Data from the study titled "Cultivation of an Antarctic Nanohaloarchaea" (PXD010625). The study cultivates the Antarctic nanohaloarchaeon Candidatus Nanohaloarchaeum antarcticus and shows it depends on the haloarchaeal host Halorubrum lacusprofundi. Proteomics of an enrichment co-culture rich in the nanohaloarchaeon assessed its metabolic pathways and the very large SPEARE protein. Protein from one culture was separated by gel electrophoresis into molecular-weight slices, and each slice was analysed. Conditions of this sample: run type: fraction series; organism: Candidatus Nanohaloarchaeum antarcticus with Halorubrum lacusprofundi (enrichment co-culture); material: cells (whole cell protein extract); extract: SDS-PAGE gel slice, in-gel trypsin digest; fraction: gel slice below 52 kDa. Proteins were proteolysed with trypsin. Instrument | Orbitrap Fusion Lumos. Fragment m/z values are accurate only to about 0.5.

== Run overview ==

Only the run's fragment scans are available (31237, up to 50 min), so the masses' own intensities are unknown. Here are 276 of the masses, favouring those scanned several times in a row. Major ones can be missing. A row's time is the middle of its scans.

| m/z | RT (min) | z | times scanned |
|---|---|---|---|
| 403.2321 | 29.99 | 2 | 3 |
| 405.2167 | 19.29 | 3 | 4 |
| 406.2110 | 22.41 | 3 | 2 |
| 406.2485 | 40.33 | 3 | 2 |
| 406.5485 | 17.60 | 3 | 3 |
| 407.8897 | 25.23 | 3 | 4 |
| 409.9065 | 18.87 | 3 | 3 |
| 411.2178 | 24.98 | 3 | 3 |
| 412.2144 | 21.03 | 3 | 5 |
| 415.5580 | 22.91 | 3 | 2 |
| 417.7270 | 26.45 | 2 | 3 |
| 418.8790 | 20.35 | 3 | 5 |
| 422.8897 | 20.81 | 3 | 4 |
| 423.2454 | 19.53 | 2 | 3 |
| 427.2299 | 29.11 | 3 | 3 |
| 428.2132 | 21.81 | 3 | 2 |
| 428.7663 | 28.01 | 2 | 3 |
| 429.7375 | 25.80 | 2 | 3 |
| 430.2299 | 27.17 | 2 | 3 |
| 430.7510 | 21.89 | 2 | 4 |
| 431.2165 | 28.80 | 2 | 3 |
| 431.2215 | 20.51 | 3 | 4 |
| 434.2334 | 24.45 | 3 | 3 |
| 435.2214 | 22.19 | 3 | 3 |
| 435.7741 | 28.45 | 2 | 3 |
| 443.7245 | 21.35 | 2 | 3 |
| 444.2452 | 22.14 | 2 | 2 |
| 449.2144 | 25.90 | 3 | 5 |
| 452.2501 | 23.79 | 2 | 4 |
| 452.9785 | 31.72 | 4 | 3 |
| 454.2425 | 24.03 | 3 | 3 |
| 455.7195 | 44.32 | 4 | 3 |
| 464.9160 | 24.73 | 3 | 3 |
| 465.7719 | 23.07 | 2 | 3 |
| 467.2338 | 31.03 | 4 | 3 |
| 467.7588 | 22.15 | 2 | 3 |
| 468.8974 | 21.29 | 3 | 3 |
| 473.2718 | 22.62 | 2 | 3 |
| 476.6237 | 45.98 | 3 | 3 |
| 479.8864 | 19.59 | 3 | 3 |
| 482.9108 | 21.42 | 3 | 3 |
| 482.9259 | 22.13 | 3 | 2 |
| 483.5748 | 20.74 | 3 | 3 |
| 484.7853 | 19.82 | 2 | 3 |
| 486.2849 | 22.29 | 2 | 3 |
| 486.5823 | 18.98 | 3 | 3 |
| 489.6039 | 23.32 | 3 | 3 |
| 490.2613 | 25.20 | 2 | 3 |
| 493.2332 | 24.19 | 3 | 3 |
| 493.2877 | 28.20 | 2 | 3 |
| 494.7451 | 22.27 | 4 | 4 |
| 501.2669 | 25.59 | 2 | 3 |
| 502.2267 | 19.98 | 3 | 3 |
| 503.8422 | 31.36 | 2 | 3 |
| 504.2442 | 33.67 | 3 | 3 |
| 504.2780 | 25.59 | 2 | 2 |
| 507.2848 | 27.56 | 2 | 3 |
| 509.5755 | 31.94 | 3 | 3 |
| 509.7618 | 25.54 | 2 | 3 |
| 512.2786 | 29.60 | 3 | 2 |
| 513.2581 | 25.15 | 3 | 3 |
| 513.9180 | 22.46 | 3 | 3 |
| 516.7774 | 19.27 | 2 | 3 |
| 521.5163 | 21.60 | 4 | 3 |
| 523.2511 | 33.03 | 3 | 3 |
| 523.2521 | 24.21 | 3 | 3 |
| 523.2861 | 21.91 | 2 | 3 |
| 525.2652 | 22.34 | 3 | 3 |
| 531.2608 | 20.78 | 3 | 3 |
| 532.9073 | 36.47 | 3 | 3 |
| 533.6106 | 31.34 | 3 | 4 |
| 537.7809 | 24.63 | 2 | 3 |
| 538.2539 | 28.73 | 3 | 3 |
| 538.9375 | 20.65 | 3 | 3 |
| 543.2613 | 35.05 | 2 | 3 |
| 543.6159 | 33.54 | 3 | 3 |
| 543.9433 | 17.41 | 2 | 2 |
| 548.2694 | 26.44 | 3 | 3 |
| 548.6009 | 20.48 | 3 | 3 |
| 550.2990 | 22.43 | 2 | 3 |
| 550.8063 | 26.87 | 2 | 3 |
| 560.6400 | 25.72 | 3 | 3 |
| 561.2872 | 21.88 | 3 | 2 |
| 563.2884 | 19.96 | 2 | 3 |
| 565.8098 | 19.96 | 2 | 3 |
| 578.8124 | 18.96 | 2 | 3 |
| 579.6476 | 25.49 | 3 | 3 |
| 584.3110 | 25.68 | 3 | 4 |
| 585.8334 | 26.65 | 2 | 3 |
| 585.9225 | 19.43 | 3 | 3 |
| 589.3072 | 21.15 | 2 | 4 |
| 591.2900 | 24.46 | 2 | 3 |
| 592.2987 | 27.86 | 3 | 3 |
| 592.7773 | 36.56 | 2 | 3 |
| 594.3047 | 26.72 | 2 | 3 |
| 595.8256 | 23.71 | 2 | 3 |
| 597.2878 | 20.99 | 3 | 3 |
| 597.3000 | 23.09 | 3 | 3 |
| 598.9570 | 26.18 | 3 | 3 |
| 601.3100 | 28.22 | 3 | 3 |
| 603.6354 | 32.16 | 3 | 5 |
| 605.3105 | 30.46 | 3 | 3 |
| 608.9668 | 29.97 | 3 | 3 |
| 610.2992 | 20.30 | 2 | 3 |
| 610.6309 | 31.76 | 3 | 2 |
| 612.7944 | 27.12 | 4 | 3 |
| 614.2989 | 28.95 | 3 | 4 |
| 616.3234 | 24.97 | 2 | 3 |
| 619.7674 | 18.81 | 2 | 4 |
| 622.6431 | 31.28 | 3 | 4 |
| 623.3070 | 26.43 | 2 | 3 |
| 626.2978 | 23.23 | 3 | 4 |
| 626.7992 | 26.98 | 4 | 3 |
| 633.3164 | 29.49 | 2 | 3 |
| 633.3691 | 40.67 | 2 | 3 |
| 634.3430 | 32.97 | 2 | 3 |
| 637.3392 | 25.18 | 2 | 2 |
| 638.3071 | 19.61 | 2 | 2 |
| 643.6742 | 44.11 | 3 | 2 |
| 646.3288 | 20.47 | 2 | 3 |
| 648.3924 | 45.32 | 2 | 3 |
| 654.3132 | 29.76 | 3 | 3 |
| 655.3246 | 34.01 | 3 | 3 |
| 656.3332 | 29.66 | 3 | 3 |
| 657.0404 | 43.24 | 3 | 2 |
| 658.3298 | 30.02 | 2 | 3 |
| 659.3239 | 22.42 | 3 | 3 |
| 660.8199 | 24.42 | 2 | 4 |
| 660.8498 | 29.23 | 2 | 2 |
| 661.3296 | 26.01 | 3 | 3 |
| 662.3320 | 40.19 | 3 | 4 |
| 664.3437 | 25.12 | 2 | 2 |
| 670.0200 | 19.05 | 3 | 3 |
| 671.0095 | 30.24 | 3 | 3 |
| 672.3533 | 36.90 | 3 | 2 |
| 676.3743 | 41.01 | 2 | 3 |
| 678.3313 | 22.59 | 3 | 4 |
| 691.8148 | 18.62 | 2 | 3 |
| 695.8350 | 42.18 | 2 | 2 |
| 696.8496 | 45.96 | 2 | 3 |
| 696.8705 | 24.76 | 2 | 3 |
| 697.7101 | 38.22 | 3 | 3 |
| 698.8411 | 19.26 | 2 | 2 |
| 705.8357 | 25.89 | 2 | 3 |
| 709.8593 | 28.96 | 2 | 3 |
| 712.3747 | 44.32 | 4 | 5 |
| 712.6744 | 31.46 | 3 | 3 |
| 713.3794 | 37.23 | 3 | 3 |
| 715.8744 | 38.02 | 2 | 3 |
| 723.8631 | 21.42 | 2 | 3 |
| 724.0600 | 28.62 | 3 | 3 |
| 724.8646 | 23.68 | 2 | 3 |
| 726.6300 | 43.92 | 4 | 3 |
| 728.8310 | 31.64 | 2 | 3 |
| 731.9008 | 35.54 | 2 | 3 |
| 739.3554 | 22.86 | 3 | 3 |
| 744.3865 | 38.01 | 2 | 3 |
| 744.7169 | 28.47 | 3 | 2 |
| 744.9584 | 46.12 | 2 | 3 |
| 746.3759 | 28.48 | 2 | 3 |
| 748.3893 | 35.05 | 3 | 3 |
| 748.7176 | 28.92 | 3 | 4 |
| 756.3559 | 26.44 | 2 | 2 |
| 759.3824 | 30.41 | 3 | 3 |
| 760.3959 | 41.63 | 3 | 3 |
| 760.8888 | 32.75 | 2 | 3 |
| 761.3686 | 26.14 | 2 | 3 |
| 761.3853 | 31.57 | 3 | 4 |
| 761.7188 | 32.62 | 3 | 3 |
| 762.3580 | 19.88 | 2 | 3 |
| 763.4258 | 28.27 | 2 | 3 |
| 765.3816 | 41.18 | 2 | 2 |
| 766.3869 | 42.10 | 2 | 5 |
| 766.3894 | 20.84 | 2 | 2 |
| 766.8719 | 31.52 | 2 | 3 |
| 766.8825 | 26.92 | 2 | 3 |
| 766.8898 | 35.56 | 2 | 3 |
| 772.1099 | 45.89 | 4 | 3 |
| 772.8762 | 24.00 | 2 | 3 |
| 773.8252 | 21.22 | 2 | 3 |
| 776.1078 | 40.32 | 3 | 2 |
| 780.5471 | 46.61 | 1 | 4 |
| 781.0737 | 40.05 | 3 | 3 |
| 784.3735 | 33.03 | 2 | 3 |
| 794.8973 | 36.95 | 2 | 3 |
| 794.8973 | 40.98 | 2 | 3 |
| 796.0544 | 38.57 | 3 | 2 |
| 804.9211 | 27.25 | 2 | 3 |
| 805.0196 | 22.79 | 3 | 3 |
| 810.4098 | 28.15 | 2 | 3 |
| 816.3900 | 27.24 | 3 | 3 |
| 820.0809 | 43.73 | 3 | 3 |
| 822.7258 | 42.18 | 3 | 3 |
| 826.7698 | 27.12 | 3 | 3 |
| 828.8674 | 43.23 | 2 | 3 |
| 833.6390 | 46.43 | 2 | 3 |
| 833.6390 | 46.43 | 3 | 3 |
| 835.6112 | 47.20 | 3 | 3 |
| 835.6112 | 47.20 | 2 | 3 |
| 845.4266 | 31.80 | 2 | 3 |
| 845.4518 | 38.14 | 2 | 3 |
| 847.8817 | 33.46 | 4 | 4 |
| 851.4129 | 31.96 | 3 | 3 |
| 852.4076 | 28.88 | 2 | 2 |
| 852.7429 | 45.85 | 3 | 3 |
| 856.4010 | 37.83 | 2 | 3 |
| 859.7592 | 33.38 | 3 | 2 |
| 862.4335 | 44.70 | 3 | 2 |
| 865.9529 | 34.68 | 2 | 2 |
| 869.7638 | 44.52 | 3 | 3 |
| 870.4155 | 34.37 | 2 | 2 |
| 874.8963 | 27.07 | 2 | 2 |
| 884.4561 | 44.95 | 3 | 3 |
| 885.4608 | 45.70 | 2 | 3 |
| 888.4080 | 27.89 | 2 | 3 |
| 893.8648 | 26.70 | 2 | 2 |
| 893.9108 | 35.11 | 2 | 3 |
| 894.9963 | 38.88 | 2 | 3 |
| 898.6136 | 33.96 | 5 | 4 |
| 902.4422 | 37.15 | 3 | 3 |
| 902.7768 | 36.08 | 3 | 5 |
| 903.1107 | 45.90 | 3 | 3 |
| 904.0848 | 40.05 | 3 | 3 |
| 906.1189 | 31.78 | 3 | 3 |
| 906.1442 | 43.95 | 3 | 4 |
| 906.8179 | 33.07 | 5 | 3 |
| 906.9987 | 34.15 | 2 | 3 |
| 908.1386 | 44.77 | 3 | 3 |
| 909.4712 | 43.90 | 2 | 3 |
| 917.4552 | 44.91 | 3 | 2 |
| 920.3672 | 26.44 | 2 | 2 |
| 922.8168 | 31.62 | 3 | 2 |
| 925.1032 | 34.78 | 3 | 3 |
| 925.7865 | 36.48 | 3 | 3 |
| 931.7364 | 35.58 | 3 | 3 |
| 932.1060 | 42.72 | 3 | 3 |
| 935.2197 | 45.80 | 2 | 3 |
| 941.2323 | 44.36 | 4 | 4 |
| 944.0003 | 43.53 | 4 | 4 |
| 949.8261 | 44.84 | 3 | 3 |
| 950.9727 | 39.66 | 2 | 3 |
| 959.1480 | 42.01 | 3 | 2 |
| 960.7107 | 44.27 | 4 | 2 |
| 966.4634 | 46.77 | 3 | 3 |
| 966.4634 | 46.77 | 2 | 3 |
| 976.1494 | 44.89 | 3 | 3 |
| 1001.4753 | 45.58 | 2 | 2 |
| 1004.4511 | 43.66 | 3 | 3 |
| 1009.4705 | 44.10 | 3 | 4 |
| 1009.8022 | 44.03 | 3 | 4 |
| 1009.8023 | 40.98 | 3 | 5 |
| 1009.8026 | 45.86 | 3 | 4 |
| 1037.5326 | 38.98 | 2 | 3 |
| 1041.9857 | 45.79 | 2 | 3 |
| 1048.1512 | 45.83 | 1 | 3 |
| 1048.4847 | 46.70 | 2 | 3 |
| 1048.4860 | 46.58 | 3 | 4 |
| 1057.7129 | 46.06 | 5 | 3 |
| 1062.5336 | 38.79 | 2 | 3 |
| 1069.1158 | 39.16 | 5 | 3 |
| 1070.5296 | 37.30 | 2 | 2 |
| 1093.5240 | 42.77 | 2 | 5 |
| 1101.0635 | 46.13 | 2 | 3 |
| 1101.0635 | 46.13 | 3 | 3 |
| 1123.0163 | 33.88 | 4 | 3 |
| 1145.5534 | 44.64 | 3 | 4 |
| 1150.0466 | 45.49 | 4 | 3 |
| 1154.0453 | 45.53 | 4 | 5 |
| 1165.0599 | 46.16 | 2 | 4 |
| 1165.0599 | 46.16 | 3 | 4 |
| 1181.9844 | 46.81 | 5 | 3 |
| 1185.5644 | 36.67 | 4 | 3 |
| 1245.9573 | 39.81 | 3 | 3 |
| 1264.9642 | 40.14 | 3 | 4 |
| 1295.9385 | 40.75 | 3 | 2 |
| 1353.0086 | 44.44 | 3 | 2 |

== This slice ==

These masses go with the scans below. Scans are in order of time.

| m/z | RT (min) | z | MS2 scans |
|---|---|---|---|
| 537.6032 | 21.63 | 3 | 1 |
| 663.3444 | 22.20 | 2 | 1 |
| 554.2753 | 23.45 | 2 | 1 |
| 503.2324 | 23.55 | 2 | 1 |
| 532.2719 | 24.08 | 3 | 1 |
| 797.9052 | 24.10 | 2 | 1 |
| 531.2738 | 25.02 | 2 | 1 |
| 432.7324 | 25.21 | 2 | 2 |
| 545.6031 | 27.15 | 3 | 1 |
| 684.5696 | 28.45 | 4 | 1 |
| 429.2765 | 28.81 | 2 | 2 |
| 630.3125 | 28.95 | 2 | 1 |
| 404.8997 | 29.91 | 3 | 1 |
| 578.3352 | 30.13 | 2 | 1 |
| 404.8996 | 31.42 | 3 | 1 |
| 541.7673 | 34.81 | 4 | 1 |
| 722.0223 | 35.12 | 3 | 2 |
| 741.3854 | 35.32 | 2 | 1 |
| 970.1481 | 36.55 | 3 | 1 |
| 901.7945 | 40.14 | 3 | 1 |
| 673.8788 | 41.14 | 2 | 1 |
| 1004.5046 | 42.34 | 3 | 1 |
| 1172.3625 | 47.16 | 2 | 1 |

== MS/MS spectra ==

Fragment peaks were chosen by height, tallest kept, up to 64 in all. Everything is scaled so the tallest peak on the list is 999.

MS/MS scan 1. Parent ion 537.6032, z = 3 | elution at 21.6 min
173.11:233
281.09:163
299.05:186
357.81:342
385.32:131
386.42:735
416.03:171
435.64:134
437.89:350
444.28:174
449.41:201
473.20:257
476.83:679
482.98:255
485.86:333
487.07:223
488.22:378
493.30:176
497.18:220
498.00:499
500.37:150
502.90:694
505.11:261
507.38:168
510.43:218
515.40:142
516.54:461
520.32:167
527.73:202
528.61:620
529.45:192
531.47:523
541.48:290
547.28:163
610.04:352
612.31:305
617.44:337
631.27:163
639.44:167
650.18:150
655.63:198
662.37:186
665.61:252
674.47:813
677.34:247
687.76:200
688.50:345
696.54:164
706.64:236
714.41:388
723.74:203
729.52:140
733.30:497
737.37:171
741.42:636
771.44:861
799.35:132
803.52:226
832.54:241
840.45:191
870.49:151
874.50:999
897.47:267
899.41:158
Hits:
  HVIM(ox)DEVGPEGQKR (0.99)
Explained peaks: 771.44 [y7], 386.42 [y7^2+], 741.42 [b6], 498.00 [b9^2+], 714.41 [y6], 488.22 [y4], 357.81 [y6^2+], 617.44 [y5], 612.31 [b5], 897.47 [b8], 449.41 [b8^2+], 840.45 [b7], 737.37 [y13^2+], 631.27 [y11^2+], 870.49 [y8], 500.37 [y9^2+]

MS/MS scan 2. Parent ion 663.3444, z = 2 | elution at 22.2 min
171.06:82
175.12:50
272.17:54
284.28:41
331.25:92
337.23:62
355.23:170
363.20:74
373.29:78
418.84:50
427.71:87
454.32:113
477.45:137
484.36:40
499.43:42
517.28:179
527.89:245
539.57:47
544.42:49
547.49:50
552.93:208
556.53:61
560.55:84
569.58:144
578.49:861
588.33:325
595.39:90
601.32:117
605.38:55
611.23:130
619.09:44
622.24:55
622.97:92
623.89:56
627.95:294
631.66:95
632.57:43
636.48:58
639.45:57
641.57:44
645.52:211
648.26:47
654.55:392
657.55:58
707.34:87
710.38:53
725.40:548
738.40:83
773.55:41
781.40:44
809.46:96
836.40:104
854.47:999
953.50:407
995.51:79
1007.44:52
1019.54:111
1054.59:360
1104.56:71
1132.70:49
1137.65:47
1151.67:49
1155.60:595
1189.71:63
Hits:
  AVTTVEHAGEGVR (0.99)
Explained peaks: 854.47 [y8], 578.49 [y11^2+], 1155.60 [y11], 725.40 [y7], 953.50 [y9], 654.55 [prec-H2O^2+], 1054.59 [y10], 588.33 [y6], 627.95 [y12^2+], 527.89 [y10^2+], 517.28 [y5], 355.23 [b4-H2O], 477.45 [y9^2+], 601.32 [b6], 454.32 [b5-H2O], 836.40 [y8-H2O], 809.46 [b8], 331.25 [y3], 707.34 [y7-H2O], 427.71 [y8^2+], 738.40 [b7], 171.06 [b2], 995.51 [b10], 373.29 [b4], 363.20 [y7^2+], 272.17 [b3], 710.38 [a7], 175.12 [y1], 1151.67 [b12], 1137.65 [y11-H2O], 781.40 [a8]

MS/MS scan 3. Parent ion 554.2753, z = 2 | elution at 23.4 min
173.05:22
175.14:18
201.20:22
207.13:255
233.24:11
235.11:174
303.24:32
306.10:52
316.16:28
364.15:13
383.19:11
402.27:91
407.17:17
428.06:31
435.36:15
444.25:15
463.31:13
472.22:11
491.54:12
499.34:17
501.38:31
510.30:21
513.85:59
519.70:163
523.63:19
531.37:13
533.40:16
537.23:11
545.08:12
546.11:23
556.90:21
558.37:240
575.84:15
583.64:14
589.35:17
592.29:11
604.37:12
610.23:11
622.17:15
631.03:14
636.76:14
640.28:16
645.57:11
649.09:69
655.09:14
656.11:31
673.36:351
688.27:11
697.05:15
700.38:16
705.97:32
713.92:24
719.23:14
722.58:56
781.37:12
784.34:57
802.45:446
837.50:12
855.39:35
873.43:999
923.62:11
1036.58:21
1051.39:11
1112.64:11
Hits:
  AYAEDGVVQR (0.99)
Explained peaks: 873.43 [y8], 802.45 [y7], 673.36 [y6], 207.13 [a2], 558.37 [y5], 235.11 [b2], 402.27 [y3], 784.34 [y7-H2O], 306.10 [b3], 855.39 [y8-H2O], 303.24 [y2], 501.38 [y4], 1036.58 [y9]

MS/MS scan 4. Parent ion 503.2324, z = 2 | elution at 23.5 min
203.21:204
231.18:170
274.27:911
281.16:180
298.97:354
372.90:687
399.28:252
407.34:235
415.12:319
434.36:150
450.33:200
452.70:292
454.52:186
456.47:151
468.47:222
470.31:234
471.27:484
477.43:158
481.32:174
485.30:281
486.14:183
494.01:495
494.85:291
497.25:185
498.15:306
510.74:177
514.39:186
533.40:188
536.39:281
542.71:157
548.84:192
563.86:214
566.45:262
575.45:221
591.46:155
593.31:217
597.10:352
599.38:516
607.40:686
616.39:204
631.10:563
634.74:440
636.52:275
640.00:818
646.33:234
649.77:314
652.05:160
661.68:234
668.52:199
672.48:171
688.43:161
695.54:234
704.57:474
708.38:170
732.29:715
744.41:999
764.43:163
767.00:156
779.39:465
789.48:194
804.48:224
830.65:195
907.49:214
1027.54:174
Hits:
  TC(cam)HAFDVR (0.98)
Explained peaks: 744.41 [y6], 274.27 [y2], 732.29 [b6], 372.90 [y6^2+], 607.40 [y5], 494.01 [prec-H2O^2+], 536.39 [y4], 399.28 [b3], 470.31 [b4]

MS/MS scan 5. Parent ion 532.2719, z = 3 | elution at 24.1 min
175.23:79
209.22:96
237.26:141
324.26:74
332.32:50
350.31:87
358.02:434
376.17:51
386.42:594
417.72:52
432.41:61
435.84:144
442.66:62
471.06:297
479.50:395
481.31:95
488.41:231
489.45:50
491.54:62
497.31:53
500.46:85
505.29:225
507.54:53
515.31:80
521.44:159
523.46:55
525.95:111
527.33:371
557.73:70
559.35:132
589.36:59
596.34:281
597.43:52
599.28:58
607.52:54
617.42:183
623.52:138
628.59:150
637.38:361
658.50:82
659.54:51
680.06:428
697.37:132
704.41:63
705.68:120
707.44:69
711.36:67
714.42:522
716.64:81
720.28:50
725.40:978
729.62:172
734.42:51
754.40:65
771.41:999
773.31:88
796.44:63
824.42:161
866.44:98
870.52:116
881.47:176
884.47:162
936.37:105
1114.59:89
Compared with scan 1, the neutral mass is about 15.99 Da lighter. The peaks in common include that scan's y4, y5, y6, y6^2+, y7, y7^2+, y8 and y9^2+. Shifted by that mass, divided by the ion's charge: scan 1's b5 to 596.34, b6 to 725.40, b7 to 824.42, b8 to 881.47, y11^2+ to 623.52.
Hits:
  HVIMDEVGPEGQKR (0.99)
Explained peaks: 771.41 [y7], 725.40 [b6], 386.42 [y7^2+], 714.42 [y6], 358.02 [y6^2+], 680.06 [y12^2+], 596.34 [b5], 488.41 [y4], 617.42 [y5], 881.47 [b8], 729.62 [y13^2+], 824.42 [b7], 435.84 [y8^2+], 237.26 [b2], 623.52 [y11^2+], 697.37 [y6-NH3 or a6], 870.52 [y8], 209.22 [a2], 481.31 [b4], 1114.59 [y10], 350.31 [b3], 500.46 [y9^2+], 175.23 [y1], 557.73 [y10^2+], 707.44 [b6-H2O], 754.40 [y7-NH3], 432.41 [b8-H2O^2+], 599.28 [y5-H2O], 597.43 [b5 13C], 489.45 [y4 13C], 332.32 [b3-H2O]

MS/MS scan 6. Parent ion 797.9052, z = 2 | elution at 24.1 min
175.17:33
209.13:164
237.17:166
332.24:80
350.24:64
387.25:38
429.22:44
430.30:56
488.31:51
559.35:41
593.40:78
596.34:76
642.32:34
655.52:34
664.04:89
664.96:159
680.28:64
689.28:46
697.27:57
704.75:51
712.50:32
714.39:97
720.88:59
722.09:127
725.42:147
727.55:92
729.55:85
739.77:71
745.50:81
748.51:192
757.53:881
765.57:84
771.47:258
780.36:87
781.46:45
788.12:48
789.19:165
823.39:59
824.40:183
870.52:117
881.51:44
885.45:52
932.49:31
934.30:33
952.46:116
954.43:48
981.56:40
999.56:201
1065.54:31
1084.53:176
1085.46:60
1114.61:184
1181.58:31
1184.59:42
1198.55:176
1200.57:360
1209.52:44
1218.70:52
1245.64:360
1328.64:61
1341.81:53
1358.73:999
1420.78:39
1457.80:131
Same neutral mass as scan 5, at another charge and at about the same time. The peaks in common include that scan's b8, y1, y4, y6, y7, y8, y10 and y13^2+.
Hits:
  HVIMDEVGPEGQKR (0.99)
Explained peaks: 1358.73 [y12], 1245.64 [y11], 771.47 [y7], 999.56 [y9], 1114.61 [y10], 824.40 [b7], 237.17 [b2], 789.19 [prec-H2O^2+], 209.13 [a2], 725.42 [b6], 1457.80 [y13], 870.52 [y8], 714.39 [y6], 729.55 [y13^2+], 332.24 [b3-H2O], 596.34 [b5], 350.24 [b3], 1341.81 [y12-NH3], 488.31 [y4], 881.51 [b8], 981.56 [y9-H2O], 1420.78 [b13], 175.17 [y1]

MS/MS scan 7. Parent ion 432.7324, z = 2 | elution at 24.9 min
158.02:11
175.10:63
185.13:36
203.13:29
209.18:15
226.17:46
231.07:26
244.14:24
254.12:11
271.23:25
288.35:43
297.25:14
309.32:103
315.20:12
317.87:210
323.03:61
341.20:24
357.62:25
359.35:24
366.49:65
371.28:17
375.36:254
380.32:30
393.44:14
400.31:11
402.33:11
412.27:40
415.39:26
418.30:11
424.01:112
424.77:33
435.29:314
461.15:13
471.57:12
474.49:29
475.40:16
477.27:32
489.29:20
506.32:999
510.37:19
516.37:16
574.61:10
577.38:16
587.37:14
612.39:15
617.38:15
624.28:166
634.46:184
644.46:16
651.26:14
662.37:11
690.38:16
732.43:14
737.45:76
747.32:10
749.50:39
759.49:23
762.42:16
Hits:
  DDKAFLR (0.95)
Explained peaks: 506.32 [y4], 435.29 [y3], 375.36 [y6^2+], 317.87 [y5^2+], 634.46 [y5], 424.01 [prec-H2O^2+], 175.10 [y1], 288.35 [y2], 412.27 [b4-H2O], 749.50 [y6], 203.13 [a2], 231.07 [b2], 271.23 [y2-NH3], 341.20 [b3-H2O]

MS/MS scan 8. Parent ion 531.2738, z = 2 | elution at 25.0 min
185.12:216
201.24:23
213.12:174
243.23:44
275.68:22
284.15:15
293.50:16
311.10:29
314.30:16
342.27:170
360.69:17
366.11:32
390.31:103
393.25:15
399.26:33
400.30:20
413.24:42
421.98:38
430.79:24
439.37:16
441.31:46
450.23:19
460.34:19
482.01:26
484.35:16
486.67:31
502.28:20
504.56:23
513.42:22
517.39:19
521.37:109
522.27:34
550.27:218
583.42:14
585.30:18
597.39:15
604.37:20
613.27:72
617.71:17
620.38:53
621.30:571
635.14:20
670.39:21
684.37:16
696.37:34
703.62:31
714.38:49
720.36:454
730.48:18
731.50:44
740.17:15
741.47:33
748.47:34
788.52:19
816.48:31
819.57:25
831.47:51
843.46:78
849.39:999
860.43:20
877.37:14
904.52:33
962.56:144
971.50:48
Hits:
  VLEVAC(cam)GTGR (0.99)
Explained peaks: 849.39 [y8], 621.30 [y6], 720.36 [y7], 550.27 [y5], 185.12 [a2], 213.12 [b2], 342.27 [b3], 962.56 [y9], 390.31 [y4], 831.47 [y8-H2O], 441.31 [b4], 413.24 [a4], 275.68 [y5^2+], 604.37 [y6-NH3]

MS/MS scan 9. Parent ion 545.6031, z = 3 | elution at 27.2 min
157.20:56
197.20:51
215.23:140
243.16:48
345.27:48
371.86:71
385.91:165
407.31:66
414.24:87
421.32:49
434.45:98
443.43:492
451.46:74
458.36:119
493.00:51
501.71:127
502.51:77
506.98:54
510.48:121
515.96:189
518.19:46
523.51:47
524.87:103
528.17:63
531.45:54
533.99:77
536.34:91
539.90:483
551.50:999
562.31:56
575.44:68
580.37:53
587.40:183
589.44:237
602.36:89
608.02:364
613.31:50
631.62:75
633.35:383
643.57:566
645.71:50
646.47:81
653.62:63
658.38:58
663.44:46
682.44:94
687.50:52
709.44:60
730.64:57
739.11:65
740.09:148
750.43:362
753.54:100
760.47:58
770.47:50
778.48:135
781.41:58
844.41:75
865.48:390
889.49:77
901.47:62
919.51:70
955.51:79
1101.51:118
Hits:
  RYTPDHDYELLGR (0.99)
Explained peaks: 443.43 [b7^2+], 539.90 [prec-H2O^3+], 865.48 [y7], 633.35 [b5], 608.02 [y10^2+], 750.43 [y6], 589.44 [b9^2+], 515.96 [b8-H2O^2+], 587.40 [y5], 385.91 [b6^2+], 740.09 [y12^2+], 215.23 [y2-NH3], 501.71 [y8^2+], 458.36 [y4], 524.87 [b8^2+], 434.45 [b7-H2O^2+], 658.38 [y11^2+], 157.20 [y1-H2O], 770.47 [b6], 421.32 [b3], 345.27 [y3], 518.19 [b4]

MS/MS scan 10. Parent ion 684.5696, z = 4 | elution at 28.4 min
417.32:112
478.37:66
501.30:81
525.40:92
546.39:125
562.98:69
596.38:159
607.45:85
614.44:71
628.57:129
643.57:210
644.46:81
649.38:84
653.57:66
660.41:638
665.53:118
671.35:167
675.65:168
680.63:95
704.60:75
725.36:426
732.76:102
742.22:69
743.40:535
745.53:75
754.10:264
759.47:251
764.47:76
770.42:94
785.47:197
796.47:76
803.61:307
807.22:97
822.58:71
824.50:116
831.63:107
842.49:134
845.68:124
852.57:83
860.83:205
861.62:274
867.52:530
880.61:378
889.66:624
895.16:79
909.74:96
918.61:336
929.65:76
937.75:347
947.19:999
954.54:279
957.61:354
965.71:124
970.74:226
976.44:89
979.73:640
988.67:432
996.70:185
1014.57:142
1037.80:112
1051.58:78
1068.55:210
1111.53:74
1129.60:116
Hits:
  EAARDAEVGDDVYRDDPTVNELER picked at isotope +1 (0.99)
Explained peaks: 947.19 [y16^2+], 979.73 [b18-H2O^2+], 660.41 [y5], 889.66 [b16^2+], 743.40 [b7], 988.67 [b18^2+], 725.36 [b7-H2O], 880.61 [b16-H2O^2+], 957.61 [y8], 918.61 [y15^2+], 803.61 [y13^2+], 754.10 [y12^2+], 759.47 [y6], 996.70 [y17^2+], 596.38 [b6-H2O], 1014.57 [b10], 842.49 [b8], 546.39 [y4], 824.50 [b8-H2O], 1129.60 [b11], 417.32 [y3], 525.40 [b5-H2O], 1111.53 [b11-H2O], 614.44 [b6]

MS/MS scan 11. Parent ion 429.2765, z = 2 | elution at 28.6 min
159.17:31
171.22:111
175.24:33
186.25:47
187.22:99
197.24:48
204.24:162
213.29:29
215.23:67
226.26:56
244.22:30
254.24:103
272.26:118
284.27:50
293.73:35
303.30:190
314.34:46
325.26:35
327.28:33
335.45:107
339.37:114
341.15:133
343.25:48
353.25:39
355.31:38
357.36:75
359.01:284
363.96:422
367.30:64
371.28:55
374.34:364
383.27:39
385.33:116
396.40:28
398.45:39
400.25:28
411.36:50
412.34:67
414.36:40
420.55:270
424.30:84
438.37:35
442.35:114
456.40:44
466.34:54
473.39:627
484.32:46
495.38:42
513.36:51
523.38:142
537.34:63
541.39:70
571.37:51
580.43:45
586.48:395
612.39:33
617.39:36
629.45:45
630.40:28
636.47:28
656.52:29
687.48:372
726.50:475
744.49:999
Hits:
  LGTLVAVGK (0.99)
Explained peaks: 744.49 [y8], 473.39 [y5], 363.96 [y8-H2O^2+], 586.48 [y6], 687.48 [y7], 374.34 [y4], 420.55 [prec-H2O^2+], 303.30 [y3], 204.24 [y2], 272.26 [b3], 385.33 [b4], 171.22 [b2], 335.45 [y7-H2O^2+], 254.24 [b3-H2O], 187.22 [y2-NH3], 367.30 [b4-H2O], 537.34 [b6-H2O], 466.34 [b5-H2O], 186.25 [y2-H2O], 484.32 [b5], 244.22 [a3], 636.47 [b7-H2O]

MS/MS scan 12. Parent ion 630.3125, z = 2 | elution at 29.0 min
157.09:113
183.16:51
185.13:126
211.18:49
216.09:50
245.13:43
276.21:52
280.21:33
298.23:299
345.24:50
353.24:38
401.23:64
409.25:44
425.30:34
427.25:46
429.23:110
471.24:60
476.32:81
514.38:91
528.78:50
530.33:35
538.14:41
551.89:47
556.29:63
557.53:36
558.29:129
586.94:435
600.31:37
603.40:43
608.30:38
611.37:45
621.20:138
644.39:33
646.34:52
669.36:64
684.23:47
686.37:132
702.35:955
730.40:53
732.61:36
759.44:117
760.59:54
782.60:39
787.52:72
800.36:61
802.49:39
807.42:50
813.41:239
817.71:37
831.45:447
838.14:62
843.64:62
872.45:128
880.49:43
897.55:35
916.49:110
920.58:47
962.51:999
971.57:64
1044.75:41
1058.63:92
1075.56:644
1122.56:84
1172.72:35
Hits:
  SPLMEPESIEK (0.99)
Explained peaks: 962.51 [y8], 702.35 [y6], 1075.56 [y9], 831.45 [y7], 586.94 [y10^2+], 298.23 [b3], 813.41 [y7-H2O], 621.20 [prec-H2O^2+], 558.29 [b5], 185.13 [b2], 157.09 [a2], 429.23 [b4], 1058.63 [y9-NH3], 476.32 [y4], 401.23 [a4], 276.21 [y2], 1172.72 [y10], 530.33 [a5], 280.21 [b3-H2O]

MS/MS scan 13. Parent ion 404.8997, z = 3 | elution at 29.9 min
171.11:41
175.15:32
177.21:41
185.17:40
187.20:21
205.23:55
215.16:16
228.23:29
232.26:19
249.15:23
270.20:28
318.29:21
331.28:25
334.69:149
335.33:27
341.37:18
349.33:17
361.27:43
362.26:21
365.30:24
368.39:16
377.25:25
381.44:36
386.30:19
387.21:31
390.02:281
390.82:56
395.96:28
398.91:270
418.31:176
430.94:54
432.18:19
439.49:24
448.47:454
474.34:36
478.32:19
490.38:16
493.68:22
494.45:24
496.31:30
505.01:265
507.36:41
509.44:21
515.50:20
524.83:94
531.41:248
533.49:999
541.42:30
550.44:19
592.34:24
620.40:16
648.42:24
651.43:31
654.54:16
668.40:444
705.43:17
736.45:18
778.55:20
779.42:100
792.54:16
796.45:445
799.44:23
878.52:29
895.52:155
Hits:
  FGLVQH(cam)LSVR (0.40)
Explained peaks: 533.49 [y9^2+], 448.47 [y7^2+], 796.45 [y6], 668.40 [y5], 390.02 [y6-H2O^2+], 505.01 [y8^2+], 895.52 [y7], 334.69 [y5^2+], 779.42 [y6-NH3], 205.23 [b2], 361.27 [y3], 177.21 [a2], 474.34 [y4], 175.15 [y1], 878.52 [y7-NH3], 187.20 [b2-H2O], 318.29 [b3]

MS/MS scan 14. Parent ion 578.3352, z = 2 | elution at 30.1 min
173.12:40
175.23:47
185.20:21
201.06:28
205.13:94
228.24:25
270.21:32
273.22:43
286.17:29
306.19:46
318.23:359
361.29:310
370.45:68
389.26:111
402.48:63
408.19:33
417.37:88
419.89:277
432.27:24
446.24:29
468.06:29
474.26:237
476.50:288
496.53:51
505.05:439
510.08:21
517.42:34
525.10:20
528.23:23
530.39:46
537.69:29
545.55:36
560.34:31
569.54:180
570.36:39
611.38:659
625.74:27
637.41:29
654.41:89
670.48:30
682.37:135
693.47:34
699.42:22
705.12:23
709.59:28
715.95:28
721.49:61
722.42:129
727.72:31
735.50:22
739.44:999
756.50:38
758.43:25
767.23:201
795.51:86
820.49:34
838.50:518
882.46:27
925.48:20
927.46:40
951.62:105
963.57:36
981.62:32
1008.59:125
Hits:
  FGLVQHLSVR (0.99)
Explained peaks: 739.44 [y6], 611.38 [y5], 838.50 [y7], 505.05 [y9^2+], 318.23 [b3], 361.29 [y3], 476.50 [y8^2+], 419.89 [y7^2+], 474.26 [y4], 569.54 [prec-H2O^2+], 682.37 [b6], 722.42 [y6-NH3], 1008.59 [y9], 389.26 [a4], 951.62 [y8], 205.13 [b2], 654.41 [a6], 417.37 [b4], 795.51 [b7], 721.49 [y6-H2O], 175.23 [y1], 306.19 [y5^2+], 963.57 [b9-H2O], 820.49 [y7-H2O], 981.62 [b9], 882.46 [b8], 528.23 [b5-NH3]

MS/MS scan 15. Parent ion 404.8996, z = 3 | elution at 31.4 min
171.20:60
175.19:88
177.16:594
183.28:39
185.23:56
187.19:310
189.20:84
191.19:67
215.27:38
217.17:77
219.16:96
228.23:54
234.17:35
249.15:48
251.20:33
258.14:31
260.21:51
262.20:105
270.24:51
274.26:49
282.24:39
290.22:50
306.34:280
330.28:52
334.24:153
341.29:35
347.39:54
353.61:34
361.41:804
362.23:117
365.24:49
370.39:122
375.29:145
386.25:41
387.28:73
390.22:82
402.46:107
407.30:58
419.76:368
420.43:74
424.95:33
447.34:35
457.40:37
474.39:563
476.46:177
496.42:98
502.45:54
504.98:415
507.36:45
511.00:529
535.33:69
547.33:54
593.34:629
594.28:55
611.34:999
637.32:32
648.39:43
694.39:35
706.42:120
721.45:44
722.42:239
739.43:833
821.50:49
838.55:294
Relative to scan 14, this peptide measures about 57.02 Da heavier. Shared peaks include that scan's y1, y4, y5, y5^2+, y7, y7^2+, y8^2+ and y9^2+. Shifted by that mass: that scan's b2 to 262.20, b3 to 375.29.
Hits:
  (cam)-FGLVQHLSVR (0.80)
Explained peaks: 611.34 [y5], 739.43 [b6 or y6], 361.41 [y3 or b6-H2O^2+], 177.16 [a1], 474.39 [y4], 511.00 [b9-H2O^2+], 504.98 [y9^2+], 419.76 [y7^2+], 838.55 [y7], 306.34 [y5^2+], 722.42 [y6-NH3 or b6-NH3], 476.46 [y8^2+], 375.29 [b3], 370.39 [y6^2+ or b6^2+], 262.20 [b2], 175.19 [y1], 274.26 [y2], 234.17 [a2]

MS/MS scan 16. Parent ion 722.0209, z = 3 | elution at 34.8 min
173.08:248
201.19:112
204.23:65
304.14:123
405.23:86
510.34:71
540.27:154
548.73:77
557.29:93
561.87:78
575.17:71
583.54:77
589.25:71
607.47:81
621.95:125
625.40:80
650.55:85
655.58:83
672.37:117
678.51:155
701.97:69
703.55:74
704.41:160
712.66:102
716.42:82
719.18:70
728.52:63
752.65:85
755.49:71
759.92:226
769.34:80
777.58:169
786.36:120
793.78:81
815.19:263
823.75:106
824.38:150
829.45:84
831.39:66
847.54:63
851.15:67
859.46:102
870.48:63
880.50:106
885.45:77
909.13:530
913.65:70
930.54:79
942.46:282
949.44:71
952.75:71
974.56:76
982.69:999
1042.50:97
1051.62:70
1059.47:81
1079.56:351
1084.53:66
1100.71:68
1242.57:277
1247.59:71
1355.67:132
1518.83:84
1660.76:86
Hits:
  SIFGIQYLYHGVTEHDER (0.99)
Explained peaks: 982.69 [y16^2+], 909.13 [y15^2+], 1079.56 [y9], 942.46 [y8], 1242.57 [y10], 173.08 [a2], 759.92 [y12^2+], 678.51 [y11^2+], 540.27 [y9^2+], 824.38 [y13^2+], 1355.67 [y11], 621.95 [y10^2+], 304.14 [y2], 786.36 [y6], 201.19 [b2], 880.50 [y14^2+], 405.23 [b4], 1518.83 [y12], 655.58 [y16^3+], 716.42 [prec-H2O^3+], 769.34 [y6-NH3], 885.45 [y7]

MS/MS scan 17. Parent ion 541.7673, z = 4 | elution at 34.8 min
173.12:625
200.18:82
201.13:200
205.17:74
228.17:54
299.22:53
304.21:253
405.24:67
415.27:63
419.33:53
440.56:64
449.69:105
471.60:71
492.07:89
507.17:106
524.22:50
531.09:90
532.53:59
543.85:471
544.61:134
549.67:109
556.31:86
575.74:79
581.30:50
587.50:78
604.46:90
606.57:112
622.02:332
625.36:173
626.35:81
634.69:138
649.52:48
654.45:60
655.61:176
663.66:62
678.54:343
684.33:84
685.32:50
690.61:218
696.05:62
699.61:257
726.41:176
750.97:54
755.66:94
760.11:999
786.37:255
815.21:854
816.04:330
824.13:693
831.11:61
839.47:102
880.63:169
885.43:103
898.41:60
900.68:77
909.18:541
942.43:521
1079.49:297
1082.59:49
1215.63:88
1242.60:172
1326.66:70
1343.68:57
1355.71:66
The same neutral mass as scan 16, in a different charge state and at about the same time. The peaks in common include scan 16's y10^2+, y11, y11^2+, y12^2+, y13^2+, y14^2+, y15^2+ and y16^3+.
Hits:
  SIFGIQYLYHGVTEHDER (0.99)
Explained peaks: 760.11 [y12^2+], 824.13 [y13^2+], 173.12 [a2], 909.18 [y15^2+], 942.43 [y8], 678.54 [y11^2+], 622.02 [y10^2+], 1079.49 [y9], 786.37 [y6], 304.21 [y2], 201.13 [b2], 655.61 [y16^3+], 1242.60 [y10], 880.63 [y14^2+], 606.57 [y15^3+], 549.67 [y13^3+], 507.17 [y12^3+], 885.43 [y7], 556.31 [y4], 587.50 [y14^3+], 405.24 [b4], 1355.71 [y11], 750.97 [y12-H2O^2+], 419.33 [y3]

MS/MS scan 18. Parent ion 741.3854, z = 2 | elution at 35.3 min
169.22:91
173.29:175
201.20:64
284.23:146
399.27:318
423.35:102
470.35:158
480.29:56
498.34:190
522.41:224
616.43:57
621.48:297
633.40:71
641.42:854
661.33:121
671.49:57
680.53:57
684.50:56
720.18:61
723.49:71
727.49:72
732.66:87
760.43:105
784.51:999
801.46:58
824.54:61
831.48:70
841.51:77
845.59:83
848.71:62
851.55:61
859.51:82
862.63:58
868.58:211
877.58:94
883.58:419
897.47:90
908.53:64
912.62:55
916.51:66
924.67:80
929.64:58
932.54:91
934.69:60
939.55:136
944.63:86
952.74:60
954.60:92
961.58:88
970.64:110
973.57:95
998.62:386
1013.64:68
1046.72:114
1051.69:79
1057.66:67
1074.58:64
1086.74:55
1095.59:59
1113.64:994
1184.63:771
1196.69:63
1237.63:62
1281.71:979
Hits:
  SIPADDVYVVTFR (0.99)
Explained peaks: 784.51 [y6], 1113.64 [y9], 1281.71 [y11], 641.42 [y11^2+], 1184.63 [y10], 883.58 [y7], 998.62 [y8], 621.48 [y5], 522.41 [y4], 173.29 [a2], 423.35 [y3], 932.54 [a9], 732.66 [prec-H2O^2+], 201.20 [b2], 1095.59 [y9-H2O], 680.53 [b7-H2O]

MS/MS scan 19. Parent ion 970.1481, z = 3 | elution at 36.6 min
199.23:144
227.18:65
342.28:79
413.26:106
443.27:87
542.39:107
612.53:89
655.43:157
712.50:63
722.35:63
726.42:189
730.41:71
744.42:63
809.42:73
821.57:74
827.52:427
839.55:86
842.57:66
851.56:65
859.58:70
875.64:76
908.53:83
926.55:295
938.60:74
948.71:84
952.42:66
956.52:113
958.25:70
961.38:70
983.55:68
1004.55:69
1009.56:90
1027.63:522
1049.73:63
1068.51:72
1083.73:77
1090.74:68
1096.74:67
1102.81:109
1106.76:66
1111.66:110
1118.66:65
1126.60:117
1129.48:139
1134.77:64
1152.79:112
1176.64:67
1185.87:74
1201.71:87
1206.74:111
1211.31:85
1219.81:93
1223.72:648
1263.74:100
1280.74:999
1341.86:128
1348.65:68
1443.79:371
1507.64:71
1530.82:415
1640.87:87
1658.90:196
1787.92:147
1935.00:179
Hits:
  LLDESESTVFEQSYGPVTVTALEHTR (0.99)
Explained peaks: 1280.74 [y12], 1223.72 [y11], 1027.63 [y9], 827.52 [y7], 1530.82 [y14], 1443.79 [y13], 926.55 [y8], 1658.90 [y15], 726.42 [y6], 1935.00 [y17], 655.43 [y5], 1787.92 [y16], 199.23 [a2], 1341.86 [y24^2+], 1126.60 [y10], 956.52 [b9-H2O], 1206.74 [y11-NH3], 1111.66 [y20^2+], 1102.81 [y20-H2O^2+], 542.39 [y4], 413.26 [y3], 1263.74 [y12-NH3], 1219.81 [y22^2+], 1009.56 [y9-H2O], 612.53 [y11^2+], 1640.87 [y15-H2O], 443.27 [a4], 908.53 [y8-H2O], 342.28 [b3], 809.42 [y7-H2O], 1118.66 [b21-H2O^2+], 227.18 [b2], 712.50 [y19^3+], 722.35 [y13^2+]

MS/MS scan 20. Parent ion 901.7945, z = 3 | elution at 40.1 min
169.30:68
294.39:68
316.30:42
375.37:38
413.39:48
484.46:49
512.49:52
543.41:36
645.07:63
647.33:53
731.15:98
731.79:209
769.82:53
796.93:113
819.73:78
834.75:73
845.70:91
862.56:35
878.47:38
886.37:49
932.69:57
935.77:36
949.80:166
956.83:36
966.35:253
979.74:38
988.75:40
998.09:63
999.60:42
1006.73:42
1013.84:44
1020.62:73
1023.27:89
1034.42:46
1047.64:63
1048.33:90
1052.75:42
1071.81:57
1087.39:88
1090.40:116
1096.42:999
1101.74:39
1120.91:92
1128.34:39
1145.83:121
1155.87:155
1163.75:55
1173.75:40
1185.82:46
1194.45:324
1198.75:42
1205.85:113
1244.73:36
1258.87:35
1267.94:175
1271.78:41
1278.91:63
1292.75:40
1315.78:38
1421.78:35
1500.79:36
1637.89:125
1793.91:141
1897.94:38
Hits:
  APFPVPYHGVSEEEALRGLEMVFK picked at isotope +1 (0.99)
Explained peaks: 1096.42 [y19^2+], 1194.45 [y21^2+], 966.35 [y17^2+ or b9], 1267.94 [y22^2+], 1155.87 [b21^2+], 1793.91 [y16], 1637.89 [y14], 1145.83 [y20^2+], 1090.40 [b20^2+], 731.15 [y19^3+], 845.70 [y22^3+], 1087.39 [y19-H2O^2+], 819.73 [y14^2+], 294.39 [y2], 169.30 [b2], 1278.91 [b23^2+], 1163.75 [y10], 512.49 [b5], 413.39 [b4], 316.30 [b3], 1292.75 [y11], 979.74 [y8], 375.37 [y3-H2O], 1421.78 [y12], 1258.87 [y22-H2O^2+], 862.56 [b16^2+]

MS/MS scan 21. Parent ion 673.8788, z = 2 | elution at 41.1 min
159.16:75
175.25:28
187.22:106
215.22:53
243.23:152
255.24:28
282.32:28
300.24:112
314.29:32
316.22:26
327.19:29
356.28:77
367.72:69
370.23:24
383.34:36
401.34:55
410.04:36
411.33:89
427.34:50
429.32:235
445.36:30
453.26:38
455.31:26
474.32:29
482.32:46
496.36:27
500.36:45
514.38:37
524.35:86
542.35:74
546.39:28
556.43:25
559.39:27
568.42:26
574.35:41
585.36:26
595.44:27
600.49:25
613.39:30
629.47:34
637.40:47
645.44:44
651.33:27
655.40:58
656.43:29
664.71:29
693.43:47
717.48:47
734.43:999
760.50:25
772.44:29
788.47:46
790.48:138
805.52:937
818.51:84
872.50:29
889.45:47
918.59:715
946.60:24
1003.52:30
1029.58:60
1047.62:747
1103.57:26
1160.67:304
Hits:
  SVIEIAPLAFMR (0.99)
Explained peaks: 734.43 [y6], 805.52 [y7], 1047.62 [y9], 918.59 [y8], 1160.67 [y10], 429.32 [b4], 300.24 [b3], 187.22 [b2], 411.33 [b4-H2O], 524.35 [y4 or b5-H2O], 159.16 [a2], 542.35 [b5], 367.72 [y6^2+], 1029.58 [y9-H2O], 401.34 [a4], 637.40 [y5], 717.48 [y6-NH3], 788.47 [y7-NH3], 453.26 [y3], 514.38 [a5], 613.39 [b6], 175.25 [y1], 282.32 [b3-H2O], 595.44 [b6-H2O]

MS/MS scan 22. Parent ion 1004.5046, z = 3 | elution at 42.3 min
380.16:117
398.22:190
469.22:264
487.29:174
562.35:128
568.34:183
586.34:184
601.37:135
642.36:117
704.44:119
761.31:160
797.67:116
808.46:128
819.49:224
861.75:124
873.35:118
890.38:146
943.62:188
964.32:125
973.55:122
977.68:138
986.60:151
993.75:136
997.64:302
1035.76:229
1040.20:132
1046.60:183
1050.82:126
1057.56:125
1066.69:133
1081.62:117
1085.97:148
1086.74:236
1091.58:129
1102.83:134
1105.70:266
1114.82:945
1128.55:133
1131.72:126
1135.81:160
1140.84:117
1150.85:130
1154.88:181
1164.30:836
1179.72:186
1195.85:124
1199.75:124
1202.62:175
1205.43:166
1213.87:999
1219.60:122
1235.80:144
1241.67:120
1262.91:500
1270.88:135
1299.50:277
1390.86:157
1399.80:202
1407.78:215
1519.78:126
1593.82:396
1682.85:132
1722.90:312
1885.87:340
Hits:
  EAGSAAVVVGTALYEGEFTLREAQTAADGK (0.90)
Explained peaks: 1213.87 [y23^2+], 1114.82 [y21^2+], 1164.30 [y22^2+], 1262.91 [y24^2+], 1593.82 [y15], 1885.87 [y17], 1722.90 [y16], 1105.70 [y21-H2O^2+], 469.22 [b6-H2O], 1035.76 [y19^2+], 1407.78 [y13], 398.22 [b5-H2O], 943.62 [y17^2+], 586.34 [b7], 568.34 [b7-H2O], 1046.60 [y10], 487.29 [b6], 761.31 [y8], 1085.97 [y20^2+], 890.38 [y9], 562.35 [y6], 1519.78 [y14-NH3], 704.44 [y13^2+], 797.67 [y15^2+]

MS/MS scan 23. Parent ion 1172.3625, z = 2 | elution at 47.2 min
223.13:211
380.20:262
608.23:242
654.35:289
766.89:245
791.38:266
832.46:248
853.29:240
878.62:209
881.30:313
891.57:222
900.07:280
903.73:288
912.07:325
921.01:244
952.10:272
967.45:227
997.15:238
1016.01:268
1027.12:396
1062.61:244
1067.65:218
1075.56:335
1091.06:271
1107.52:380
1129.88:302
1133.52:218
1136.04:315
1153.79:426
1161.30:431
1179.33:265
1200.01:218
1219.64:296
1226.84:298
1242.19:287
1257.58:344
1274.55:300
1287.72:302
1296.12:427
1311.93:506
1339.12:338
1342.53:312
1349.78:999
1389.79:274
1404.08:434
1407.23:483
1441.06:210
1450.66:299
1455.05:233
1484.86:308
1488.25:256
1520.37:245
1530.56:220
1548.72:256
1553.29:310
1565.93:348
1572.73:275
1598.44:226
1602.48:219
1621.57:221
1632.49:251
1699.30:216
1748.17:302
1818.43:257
Hits: none found

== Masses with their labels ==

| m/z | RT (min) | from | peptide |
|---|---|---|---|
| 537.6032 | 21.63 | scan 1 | HVIM(ox)DEVGPEGQKR |
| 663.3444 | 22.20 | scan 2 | AVTTVEHAGEGVR |
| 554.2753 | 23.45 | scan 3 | AYAEDGVVQR |
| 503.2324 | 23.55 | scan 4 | TC(cam)HAFDVR |
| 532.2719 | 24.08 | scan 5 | HVIMDEVGPEGQKR |
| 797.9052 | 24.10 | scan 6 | HVIMDEVGPEGQKR |
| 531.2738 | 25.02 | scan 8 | VLEVAC(cam)GTGR |
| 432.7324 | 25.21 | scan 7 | DDKAFLR |
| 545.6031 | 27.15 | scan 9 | RYTPDHDYELLGR |
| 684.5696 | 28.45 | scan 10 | EAARDAEVGDDVYRDDPTVNELER picked at isotope +1 |
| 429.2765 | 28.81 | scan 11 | LGTLVAVGK |
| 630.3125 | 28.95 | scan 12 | SPLMEPESIEK |
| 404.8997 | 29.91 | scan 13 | FGLVQH(cam)LSVR (only a guess) |
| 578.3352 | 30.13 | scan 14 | FGLVQHLSVR |
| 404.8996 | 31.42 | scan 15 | (cam)-FGLVQHLSVR (uncertain) |
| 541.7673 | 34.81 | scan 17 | SIFGIQYLYHGVTEHDER |
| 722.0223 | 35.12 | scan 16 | SIFGIQYLYHGVTEHDER |
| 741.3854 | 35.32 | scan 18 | SIPADDVYVVTFR |
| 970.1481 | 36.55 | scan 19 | LLDESESTVFEQSYGPVTVTALEHTR |
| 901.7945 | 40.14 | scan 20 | APFPVPYHGVSEEEALRGLEMVFK picked at isotope +1 |
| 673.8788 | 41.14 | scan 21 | SVIEIAPLAFMR |
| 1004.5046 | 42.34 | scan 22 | EAGSAAVVVGTALYEGEFTLREAQTAADGK |
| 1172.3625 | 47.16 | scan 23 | unassigned |